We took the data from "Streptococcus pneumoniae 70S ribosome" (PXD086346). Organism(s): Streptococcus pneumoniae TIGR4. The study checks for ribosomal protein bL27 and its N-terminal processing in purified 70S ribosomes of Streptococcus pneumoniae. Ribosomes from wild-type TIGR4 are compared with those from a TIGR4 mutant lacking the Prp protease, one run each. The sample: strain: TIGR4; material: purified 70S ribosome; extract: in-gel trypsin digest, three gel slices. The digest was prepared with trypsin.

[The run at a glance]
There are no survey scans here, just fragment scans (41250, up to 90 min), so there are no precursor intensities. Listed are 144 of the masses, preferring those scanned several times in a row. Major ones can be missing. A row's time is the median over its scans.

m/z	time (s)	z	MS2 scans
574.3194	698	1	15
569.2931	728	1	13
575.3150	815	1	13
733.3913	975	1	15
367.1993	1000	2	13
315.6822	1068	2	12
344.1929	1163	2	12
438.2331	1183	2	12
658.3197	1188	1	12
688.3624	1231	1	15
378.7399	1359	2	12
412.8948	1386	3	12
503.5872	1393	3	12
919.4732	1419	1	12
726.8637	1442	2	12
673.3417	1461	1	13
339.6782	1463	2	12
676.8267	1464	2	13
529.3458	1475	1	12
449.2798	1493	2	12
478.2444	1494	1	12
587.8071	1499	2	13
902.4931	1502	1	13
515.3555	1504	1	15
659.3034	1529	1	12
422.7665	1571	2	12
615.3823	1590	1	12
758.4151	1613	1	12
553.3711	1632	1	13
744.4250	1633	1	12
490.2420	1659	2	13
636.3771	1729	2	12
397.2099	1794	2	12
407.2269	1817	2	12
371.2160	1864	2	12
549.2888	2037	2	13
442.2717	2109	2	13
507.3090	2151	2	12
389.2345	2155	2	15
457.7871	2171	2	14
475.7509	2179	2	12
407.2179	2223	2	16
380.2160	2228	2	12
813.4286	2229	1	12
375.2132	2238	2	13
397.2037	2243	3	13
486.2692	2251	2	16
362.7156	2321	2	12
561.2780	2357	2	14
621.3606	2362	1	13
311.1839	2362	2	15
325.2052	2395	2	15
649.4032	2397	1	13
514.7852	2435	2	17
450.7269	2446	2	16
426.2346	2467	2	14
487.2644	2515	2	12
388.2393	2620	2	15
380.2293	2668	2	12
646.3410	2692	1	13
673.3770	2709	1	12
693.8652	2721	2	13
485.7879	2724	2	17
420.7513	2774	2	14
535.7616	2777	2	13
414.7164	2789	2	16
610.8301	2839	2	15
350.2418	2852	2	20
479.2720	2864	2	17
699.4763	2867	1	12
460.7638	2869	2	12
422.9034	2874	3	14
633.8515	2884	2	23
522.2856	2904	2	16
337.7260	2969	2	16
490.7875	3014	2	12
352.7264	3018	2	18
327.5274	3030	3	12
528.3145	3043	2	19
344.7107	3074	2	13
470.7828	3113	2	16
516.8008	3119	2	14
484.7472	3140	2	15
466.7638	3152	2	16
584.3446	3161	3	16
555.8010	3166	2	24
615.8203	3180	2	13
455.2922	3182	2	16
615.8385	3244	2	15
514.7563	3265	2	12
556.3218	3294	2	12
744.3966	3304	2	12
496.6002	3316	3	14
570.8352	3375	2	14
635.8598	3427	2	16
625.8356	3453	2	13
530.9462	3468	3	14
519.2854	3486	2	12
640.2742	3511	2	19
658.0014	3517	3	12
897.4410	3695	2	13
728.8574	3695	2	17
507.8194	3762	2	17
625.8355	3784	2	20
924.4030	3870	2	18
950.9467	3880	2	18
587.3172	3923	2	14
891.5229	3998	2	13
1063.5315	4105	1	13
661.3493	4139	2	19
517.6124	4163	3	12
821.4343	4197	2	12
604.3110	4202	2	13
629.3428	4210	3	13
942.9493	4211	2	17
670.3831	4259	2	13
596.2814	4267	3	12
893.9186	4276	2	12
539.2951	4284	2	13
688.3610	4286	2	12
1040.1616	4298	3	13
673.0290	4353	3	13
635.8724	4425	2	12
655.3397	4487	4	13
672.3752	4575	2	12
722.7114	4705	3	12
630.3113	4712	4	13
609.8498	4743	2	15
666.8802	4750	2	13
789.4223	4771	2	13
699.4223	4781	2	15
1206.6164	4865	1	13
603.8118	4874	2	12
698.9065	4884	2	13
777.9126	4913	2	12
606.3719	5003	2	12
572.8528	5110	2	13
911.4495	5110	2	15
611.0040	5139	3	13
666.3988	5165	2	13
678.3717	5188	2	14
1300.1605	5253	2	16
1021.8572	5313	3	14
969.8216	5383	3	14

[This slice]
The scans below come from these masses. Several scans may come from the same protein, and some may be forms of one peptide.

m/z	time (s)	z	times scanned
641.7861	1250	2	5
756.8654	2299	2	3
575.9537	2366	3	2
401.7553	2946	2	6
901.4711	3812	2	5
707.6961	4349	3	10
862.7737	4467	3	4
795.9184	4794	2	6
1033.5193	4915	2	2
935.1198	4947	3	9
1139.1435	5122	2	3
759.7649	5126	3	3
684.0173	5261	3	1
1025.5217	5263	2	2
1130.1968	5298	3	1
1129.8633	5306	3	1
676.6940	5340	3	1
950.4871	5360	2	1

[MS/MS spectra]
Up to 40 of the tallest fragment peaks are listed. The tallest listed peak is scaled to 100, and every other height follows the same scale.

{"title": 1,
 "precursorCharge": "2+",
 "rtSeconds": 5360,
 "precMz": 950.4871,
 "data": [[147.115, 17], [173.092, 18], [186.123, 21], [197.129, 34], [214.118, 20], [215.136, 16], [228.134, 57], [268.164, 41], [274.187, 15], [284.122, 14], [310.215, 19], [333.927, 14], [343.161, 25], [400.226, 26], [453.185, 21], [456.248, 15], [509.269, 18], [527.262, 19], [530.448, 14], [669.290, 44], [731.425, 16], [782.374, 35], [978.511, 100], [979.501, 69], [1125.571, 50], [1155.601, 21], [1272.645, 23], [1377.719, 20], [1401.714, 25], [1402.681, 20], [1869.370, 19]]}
Annotated peaks: 147.115 y1 | 173.092 b2 | 186.123 NV-CO internal | 197.129 PV internal | 214.118 NV internal | 228.134 IN internal | 268.164 b3-H2O | 343.161 NVE internal | 400.226 b4 | 456.248 INVE internal | 509.269 y5 | 527.262 PVLC(+57.02)G internal | 669.290 y6 | 782.374 y7 | 978.511 y9 | 1125.571 y10 | 1272.645 y11 | 1401.714 y12
Putative peptide: ATINVEFFPVLC(+57.02)GSAFK [99%]
From: Elongation factor G (fusA, P64022)

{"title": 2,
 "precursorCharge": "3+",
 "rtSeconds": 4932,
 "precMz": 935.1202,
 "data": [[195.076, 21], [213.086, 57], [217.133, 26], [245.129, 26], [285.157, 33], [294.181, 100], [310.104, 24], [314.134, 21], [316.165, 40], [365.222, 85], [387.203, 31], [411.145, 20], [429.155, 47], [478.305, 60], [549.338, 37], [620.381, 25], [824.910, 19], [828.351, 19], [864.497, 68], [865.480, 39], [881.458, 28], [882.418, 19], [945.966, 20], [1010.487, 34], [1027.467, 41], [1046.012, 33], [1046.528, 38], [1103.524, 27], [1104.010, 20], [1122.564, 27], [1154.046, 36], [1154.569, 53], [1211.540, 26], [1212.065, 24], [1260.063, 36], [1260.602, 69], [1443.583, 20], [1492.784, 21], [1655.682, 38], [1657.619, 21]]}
Annotated peaks: 213.086 PD internal | 217.133 PF-CO internal | 245.129 PF internal | 285.157 b3 | 294.181 y2 | 314.134 PDT internal | 316.165 PFA internal | 365.222 y3 | 387.203 PFAA internal | 478.305 y4 | 549.338 y5 | 620.381 y6 | 824.910 y15 2+ | 864.497 y8 | 881.458 y16 2+ | 945.966 y17 2+ | 1010.487 y18 2+ | 1046.012 y19 2+ | 1103.524 y20 2+ | 1122.564 y10 | 1154.046 y21 2+ | 1211.540 b23-NH3 2+
Putative peptide: GINPDTDAEEIRPASDEEPFAALAFK [99%]
From: Elongation factor G (fusA, P64022)

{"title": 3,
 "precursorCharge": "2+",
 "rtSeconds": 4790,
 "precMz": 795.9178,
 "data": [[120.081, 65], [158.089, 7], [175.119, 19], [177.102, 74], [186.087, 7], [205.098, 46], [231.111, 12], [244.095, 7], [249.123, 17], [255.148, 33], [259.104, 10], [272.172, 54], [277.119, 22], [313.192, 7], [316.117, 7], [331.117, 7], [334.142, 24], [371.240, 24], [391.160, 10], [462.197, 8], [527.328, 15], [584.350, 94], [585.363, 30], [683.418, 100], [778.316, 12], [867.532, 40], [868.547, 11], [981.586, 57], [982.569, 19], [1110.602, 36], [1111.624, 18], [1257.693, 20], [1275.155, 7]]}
Annotated peaks: 120.081 immonium F | 175.119 y1 | 177.102 a2 | 186.087 NA internal | 205.098 b2 | 244.095 EN internal | 249.123 FE-CO internal | 255.148 y2-NH3 | 272.172 y2 | 277.119 FE internal | 334.142 b3 | 371.240 y3 | 391.160 FEN internal | 462.197 FENA internal | 527.328 y5 | 584.350 y6 | 683.418 y7 | 867.532 y9 | 981.586 y10 | 1257.693 y12
Putative peptide: GFEFENAIVGGVVPR [99%]
From: Elongation factor G (fusA, P64022)

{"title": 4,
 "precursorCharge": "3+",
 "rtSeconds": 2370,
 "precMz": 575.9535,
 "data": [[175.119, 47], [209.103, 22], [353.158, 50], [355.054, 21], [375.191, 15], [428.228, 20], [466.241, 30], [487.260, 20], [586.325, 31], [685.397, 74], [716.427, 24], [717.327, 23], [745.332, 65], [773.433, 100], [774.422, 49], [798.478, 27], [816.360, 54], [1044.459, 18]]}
Annotated peaks: 175.119 y1 | 209.103 AH internal | 428.228 b4 | 745.332 b7 | 773.433 y7 | 816.360 b8
Putative peptide: GRVDGMEAHGNSQIVR [90%]
From: Elongation factor G (fusA, P64022)
Probable co-eluting peptide: SGAHIVVGTPGR, 2+, precursor 575.82. Ions: 353.158 b4 | 466.241 b5 | 487.260 y5 | 685.397 y7

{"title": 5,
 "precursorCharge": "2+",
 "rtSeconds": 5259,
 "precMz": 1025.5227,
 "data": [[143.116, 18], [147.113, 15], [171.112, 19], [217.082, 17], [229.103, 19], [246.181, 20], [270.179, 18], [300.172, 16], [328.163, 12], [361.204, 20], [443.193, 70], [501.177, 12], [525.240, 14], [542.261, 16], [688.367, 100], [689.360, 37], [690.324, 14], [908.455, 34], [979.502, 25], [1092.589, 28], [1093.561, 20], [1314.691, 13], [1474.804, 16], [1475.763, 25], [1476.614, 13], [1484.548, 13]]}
Annotated peaks: 143.116 a2 | 147.113 y1 | 171.112 b2 | 217.082 ES internal | 246.181 y2 | 270.179 b3 | 361.204 y3 | 443.193 PMVD internal | 542.261 PMVDV internal | 688.367 y6 | 908.455 y8 | 979.502 y9 | 1092.589 y10
Putative peptide: GLVESMANGVLAGYPMVDVK [90%]
From: Elongation factor G (fusA, P64022)

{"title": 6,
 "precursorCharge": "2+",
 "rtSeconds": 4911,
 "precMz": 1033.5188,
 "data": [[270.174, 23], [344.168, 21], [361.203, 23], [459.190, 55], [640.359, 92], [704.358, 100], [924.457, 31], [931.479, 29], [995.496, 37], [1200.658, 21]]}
Compared with scan 5, this peptide measures about 15.99 Da heavier. Shared peaks include scan 5's y3. Moved by the same mass: scan 5's y6 to 704.358, y8 to 924.457, y9 to 995.496.
Annotated peaks: 361.203 y3 | 459.190 PM(+15.99)VD internal | 704.358 y6 | 924.457 y8 | 995.496 y9 | 1200.658 y12-CH4SO
Putative peptide: GLVESMANGVLAGYPM(+15.99)VDVK [60%]
From: Elongation factor G (fusA, P64022), if the peptide is right

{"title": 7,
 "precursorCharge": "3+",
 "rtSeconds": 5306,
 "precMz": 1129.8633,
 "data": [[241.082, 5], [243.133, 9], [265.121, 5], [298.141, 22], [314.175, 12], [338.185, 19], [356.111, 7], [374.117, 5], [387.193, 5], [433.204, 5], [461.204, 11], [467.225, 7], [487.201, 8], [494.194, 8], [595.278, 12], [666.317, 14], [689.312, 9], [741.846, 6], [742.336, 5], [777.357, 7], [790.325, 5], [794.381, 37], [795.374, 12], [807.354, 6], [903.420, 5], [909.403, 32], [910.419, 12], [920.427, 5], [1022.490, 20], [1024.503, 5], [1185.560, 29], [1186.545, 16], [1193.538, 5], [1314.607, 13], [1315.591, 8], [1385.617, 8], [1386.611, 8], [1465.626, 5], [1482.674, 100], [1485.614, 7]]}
Annotated peaks: 243.133 EI internal | 265.121 YT internal | 298.141 y4 2+ | 314.175 b3 | 338.185 y2 | 356.111 EED-H2O internal | 374.117 EED internal | 461.204 PAEY internal | 467.225 y3 | 487.201 LEED internal | 595.278 y4 | 666.317 y5 | 689.312 PAEYLD internal | 741.846 y12 2+ | 777.357 y6-NH3 | 790.325 b7-NH3 | 794.381 y6 | 807.354 b7 | 903.420 b8-NH3 | 909.403 y7 | 920.427 b8 | 1022.490 y8 | 1185.560 y9 | 1193.538 b11 | 1314.607 y10 | 1385.617 y11 | 1386.611 y11 13C | 1482.674 y12
Putative peptide: AEIYTNDLGTDILEEDIPAEYLDQAQEYR [99%]
From: Elongation factor G (fusA, P64022)

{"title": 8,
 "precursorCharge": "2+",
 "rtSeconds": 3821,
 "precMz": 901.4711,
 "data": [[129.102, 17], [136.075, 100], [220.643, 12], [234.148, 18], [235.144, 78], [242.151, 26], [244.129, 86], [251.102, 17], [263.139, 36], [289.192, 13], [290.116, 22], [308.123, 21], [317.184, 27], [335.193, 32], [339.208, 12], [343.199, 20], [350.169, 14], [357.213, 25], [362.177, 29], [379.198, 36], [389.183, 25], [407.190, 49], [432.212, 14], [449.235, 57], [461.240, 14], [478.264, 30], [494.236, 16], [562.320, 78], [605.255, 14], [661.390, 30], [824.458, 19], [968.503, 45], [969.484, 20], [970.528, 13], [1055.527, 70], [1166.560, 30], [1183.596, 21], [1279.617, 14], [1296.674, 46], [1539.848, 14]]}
Annotated peaks: 129.102 y1-H2O | 136.075 immonium Y | 234.148 y2 | 235.144 a2 | 242.151 LQ internal | 244.129 SGV internal | 251.102 YS internal | 263.139 b2 | 290.116 YSG-H2O internal | 308.123 YSG internal | 317.184 y3-H2O | 335.193 y3 | 350.169 b3 | 357.213 SGVL internal | 379.198 a4 | 389.183 b4-H2O | 407.190 b4 | 432.212 y4-NH3 | 449.235 y4 | 562.320 y5 | 661.390 y6 | 824.458 y7 | 968.503 y9 | 1055.527 y10 | 1166.560 y11-NH3 | 1183.596 y11 | 1296.674 y12
Putative peptide: VYSGVLQSGSYVLNTSK [99%]
From: Elongation factor G (fusA, P64022)

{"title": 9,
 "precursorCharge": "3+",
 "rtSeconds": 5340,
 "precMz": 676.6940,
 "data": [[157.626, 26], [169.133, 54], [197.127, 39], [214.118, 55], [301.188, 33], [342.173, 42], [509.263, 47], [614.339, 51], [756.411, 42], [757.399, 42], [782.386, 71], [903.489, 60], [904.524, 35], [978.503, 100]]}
Relative to scan 1, this peptide measures about 128.10 Da heavier. Recurring here: that scan's y5, y7 and y9. Shifted by that mass: scan 1's b2 to 301.188 (b3 here).
Annotated peaks: 169.133 PV-CO internal | 197.127 PV internal | 214.118 NV internal | 301.188 b3 | 509.263 y5 | 756.411 b7 | 782.386 y7 | 903.489 b8 | 978.503 y9
Putative peptide: KATINVEFFPVLC(+57.02)GSAFK [90%]
From: Elongation factor G (fusA, P64022)

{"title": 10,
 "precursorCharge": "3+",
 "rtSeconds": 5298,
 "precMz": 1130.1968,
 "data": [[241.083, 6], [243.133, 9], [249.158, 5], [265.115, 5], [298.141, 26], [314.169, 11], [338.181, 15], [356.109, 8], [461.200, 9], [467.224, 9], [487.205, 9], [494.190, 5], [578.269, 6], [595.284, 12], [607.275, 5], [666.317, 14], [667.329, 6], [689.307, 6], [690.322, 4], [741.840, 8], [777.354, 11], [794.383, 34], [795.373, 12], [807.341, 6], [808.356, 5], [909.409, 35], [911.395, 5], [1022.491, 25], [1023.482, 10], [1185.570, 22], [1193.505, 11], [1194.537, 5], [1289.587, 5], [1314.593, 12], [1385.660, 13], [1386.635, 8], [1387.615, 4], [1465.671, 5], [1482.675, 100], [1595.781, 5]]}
Annotated peaks: 243.133 EI internal | 298.141 y4 2+ | 314.169 b3 | 338.181 y2 | 461.200 PAEY internal | 467.224 y3 | 487.205 LEED internal | 494.190 YTND internal | 595.284 y4 | 666.317 y5 | 741.840 y12 2+ | 777.354 y6-NH3 | 794.383 y6 | 807.341 b7 | 909.409 y7 | 1022.491 y8 | 1185.570 y9 | 1289.587 b12-NH3 | 1314.593 y10 | 1385.660 y11 | 1465.671 y12-NH3 | 1482.675 y12 | 1595.781 y13
Putative peptide: AEIYTNDLGTDILEEDIPAEYLDQAQEYR via the M+1 peak [98%]
From: Elongation factor G (fusA, P64022)

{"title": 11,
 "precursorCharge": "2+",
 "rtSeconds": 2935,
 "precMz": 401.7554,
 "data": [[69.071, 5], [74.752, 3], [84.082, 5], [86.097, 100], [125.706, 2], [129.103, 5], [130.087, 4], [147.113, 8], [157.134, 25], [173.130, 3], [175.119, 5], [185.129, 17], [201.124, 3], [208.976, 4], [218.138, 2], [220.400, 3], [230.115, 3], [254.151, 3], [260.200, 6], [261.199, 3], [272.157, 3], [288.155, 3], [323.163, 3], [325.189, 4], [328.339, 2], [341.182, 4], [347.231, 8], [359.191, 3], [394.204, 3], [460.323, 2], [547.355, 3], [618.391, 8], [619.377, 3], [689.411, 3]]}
Annotated peaks: 84.082 immonium K-NH3 | 86.097 immonium L/I | 129.103 y1-H2O | 130.087 y1-NH3 | 147.113 y1 | 157.134 a2 | 173.130 SL-CO internal | 185.129 b2 | 201.124 SL internal | 230.115 AAS internal | 260.200 y2 | 288.155 SLS internal | 325.189 b4-H2O | 347.231 y3 | 460.323 y4 | 547.355 y5 | 618.391 y6 | 689.411 y7
Putative peptide: IAASLSLK [99%]
From: Elongation factor G (fusA, P64022)

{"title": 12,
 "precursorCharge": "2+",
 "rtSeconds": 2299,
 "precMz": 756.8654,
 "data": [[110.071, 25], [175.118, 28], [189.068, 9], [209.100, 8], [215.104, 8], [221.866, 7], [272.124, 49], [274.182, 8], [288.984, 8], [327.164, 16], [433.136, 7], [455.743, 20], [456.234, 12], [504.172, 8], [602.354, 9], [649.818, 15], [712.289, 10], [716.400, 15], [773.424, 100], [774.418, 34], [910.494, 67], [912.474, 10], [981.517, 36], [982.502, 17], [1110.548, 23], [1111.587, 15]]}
Against scan 4, the neutral mass is about 213.12 Da lighter. Shared peaks include scan 4's y1 and y7. Moved by the same mass: scan 4's b4 to 215.104 (b2 here).
Annotated peaks: 110.071 immonium H | 175.118 y1 | 189.068 GM internal | 215.104 b2 | 272.124 b3 | 274.182 y2 | 433.136 DGME internal | 455.743 y8 2+ | 602.354 y5 | 649.818 y12 2+ | 716.400 y6 | 773.424 y7 | 910.494 y8 | 981.517 y9 | 1110.548 y10
Putative peptide: VDGMEAHGNSQIVR [99%]
From: Elongation factor G (fusA, P64022)

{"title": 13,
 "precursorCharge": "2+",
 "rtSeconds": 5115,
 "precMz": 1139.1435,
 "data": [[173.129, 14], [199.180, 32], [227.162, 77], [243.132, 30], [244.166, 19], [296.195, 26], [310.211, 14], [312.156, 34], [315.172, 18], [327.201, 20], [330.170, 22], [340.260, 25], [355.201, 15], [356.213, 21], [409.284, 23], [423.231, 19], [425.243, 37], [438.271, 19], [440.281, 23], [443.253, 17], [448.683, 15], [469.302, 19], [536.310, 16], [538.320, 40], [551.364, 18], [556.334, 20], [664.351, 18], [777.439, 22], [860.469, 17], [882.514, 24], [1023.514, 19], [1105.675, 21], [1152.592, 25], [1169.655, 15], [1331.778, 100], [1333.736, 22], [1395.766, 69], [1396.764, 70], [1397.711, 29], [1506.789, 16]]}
Annotated peaks: 199.180 a2 | 244.166 y2 | 310.211 PVI internal | 327.201 INV internal | 340.260 b3 | 355.201 y3-H2O | 438.271 PVIQ internal | 443.253 ILES internal | 469.302 b4 | 536.310 PEPVI internal | 538.320 b5-H2O | 556.334 b5 | 860.469 y7 | 882.514 b8 | 1169.655 y10 | 1395.766 y12 | 1396.764 y12 13C
Putative peptide: IILESINVPEPVIQLM(+15.99)VEPK [90%]
From: Elongation factor G (fusA, P64022)

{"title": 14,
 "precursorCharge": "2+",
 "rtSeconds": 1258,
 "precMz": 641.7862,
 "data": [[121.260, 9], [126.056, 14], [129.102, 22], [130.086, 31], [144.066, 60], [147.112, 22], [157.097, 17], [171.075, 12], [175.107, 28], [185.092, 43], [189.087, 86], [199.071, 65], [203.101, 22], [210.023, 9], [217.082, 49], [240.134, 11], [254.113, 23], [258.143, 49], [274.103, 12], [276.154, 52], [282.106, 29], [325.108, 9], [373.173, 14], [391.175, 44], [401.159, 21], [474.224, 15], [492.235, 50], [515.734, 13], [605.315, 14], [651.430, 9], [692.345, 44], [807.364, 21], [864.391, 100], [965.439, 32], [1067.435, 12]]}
Annotated peaks: 129.102 y1-H2O | 130.086 y1-NH3 | 147.112 y1 | 175.107 TT-CO internal | 185.092 TT-H2O internal | 189.087 a2 | 199.071 b2-H2O | 203.101 TT internal | 217.082 b2 | 258.143 y2-H2O | 274.103 TGD internal | 276.154 y2 | 373.173 y3-H2O | 391.175 y3 | 401.159 b4-H2O | 474.224 y4-H2O | 492.235 y4 | 605.315 y5 | 692.345 y6 | 807.364 y7 | 864.391 y8 | 965.439 y9
Putative peptide: DTTTGDSLTDEK [99%]
From: Elongation factor G (fusA, P64022)

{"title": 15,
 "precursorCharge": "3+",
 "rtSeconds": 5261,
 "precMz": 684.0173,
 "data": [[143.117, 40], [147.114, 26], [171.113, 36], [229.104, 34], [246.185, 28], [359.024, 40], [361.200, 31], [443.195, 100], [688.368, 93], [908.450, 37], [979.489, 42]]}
Same neutral mass as scan 5, at another charge and at about the same time. Recurring here: that scan's b2, y1, y2, y6, y8 and y9.
Annotated peaks: 143.117 a2 | 147.114 y1 | 171.113 b2 | 246.185 y2 | 443.195 PMVD internal | 688.368 y6 | 908.450 y8 | 979.489 y9
Putative peptide: GLVESMANGVLAGYPMVDVK [90%]
From: Elongation factor G (fusA, P64022)

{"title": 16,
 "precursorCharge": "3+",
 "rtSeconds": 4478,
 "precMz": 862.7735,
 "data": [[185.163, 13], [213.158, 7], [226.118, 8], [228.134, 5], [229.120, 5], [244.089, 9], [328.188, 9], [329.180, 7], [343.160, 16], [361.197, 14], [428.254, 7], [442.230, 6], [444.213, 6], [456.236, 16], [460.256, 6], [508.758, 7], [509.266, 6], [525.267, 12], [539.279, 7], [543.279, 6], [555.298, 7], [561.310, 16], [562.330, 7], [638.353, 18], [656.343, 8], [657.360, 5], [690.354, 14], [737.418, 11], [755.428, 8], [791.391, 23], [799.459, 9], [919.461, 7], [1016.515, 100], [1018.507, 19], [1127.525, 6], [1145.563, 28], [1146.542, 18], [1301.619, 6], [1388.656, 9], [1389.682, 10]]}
Annotated peaks: 185.163 a2 | 213.158 b2 | 226.118 PQ internal | 228.134 GAV internal | 328.188 b3 | 329.180 GAVT internal | 343.160 DGAV internal | 361.197 y2 | 456.236 b5 | 508.758 y8 2+ | 561.310 y4 | 638.353 b7-H2O | 690.354 y5 | 737.418 b8-H2O | 755.428 b8 | 791.391 y6 | 919.461 y7 | 1016.515 y8 | 1145.563 y9 | 1388.656 y12
Putative peptide: VLDGAVTVLDSQSGVEPQTETVWR [99%]
From: Elongation factor G (fusA, P64022)

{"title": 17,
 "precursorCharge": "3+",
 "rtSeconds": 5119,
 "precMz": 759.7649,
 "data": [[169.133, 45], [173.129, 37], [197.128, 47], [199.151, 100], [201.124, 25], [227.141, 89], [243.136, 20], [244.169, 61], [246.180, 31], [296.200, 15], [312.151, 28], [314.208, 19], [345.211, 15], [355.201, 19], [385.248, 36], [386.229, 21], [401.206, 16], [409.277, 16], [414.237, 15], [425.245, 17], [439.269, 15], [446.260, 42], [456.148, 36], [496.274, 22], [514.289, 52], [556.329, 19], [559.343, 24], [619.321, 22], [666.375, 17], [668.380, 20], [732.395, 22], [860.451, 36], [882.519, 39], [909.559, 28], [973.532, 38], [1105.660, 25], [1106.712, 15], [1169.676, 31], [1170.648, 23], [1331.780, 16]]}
Same neutral mass as scan 13, at another charge and at about the same time. The peaks in common include scan 13's b5, b8, y2, y7 and y10.
Annotated peaks: 227.141 y2-NH3 | 244.169 y2 | 355.201 y3-H2O | 414.237 SINV internal | 556.329 b5 | 619.321 y5 | 732.395 y6 | 860.451 y7 | 882.519 b8 | 973.532 y8 | 1105.660 y10-CH4SO | 1169.676 y10
Putative peptide: IILESINVPEPVIQLM(+15.99)VEPK [90%]
From: Elongation factor G (fusA, P64022)

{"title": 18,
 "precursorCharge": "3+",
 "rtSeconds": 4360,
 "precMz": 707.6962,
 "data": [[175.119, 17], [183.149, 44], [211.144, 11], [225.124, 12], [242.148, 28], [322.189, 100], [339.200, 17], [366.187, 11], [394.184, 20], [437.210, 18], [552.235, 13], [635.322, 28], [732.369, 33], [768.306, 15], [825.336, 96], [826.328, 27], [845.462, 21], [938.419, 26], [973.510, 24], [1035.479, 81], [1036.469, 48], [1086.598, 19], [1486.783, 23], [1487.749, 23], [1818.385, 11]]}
Annotated peaks: 175.119 y1 | 183.149 PI-CO internal | 211.144 PI internal | 225.124 b2-NH3 | 242.148 b2 | 322.189 y2 | 339.200 PIQ internal | 394.184 ANAH internal | 437.210 y3 | 552.235 y4 | 635.322 b6 | 732.369 b7 | 768.306 y6 | 825.336 y7 | 845.462 b8 | 938.419 y8 | 973.510 b9 | 1035.479 y9 | 1086.598 b10 | 1486.783 y13
Putative peptide: LQANAHPIQLPIGSEDDFR [99%]
From: Elongation factor G (fusA, P64022)

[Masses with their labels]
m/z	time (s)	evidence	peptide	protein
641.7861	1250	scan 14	DTTTGDSLTDEK	fusA
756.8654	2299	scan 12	VDGMEAHGNSQIVR	fusA
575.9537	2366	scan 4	GRVDGMEAHGNSQIVR	fusA
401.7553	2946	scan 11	IAASLSLK	fusA
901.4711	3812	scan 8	VYSGVLQSGSYVLNTSK	fusA
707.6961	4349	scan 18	LQANAHPIQLPIGSEDDFR	fusA
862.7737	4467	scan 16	VLDGAVTVLDSQSGVEPQTETVWR	fusA
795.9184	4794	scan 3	GFEFENAIVGGVVPR	fusA
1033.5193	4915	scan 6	GLVESMANGVLAGYPM(+15.99)VDVK (uncertain)	fusA, if the peptide is right
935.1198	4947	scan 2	GINPDTDAEEIRPASDEEPFAALAFK	fusA
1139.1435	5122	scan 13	IILESINVPEPVIQLM(+15.99)VEPK	fusA
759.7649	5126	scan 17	IILESINVPEPVIQLM(+15.99)VEPK	fusA
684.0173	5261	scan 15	GLVESMANGVLAGYPMVDVK	fusA
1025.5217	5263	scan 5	GLVESMANGVLAGYPMVDVK	fusA
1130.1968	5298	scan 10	AEIYTNDLGTDILEEDIPAEYLDQAQEYR via the M+1 peak	fusA
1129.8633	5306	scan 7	AEIYTNDLGTDILEEDIPAEYLDQAQEYR	fusA
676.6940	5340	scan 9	KATINVEFFPVLC(+57.02)GSAFK	fusA
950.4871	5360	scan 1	ATINVEFFPVLC(+57.02)GSAFK	fusA

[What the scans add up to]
- Scans 1, 2, 3, 4, 5, 7, 8, 9, 10, 11, 12, 13, 14, 15, 16, 17 and 18: 14 peptides of Elongation factor G (fusA, P64022). These scans cover residues 98-121, 155-173, 183-211, 246-263, 289-314, 329-345, 381-392, 395-414, 520-534, 543-562, 582-589 and 627-642 of its 693 residues. Scan 6 may belong here too.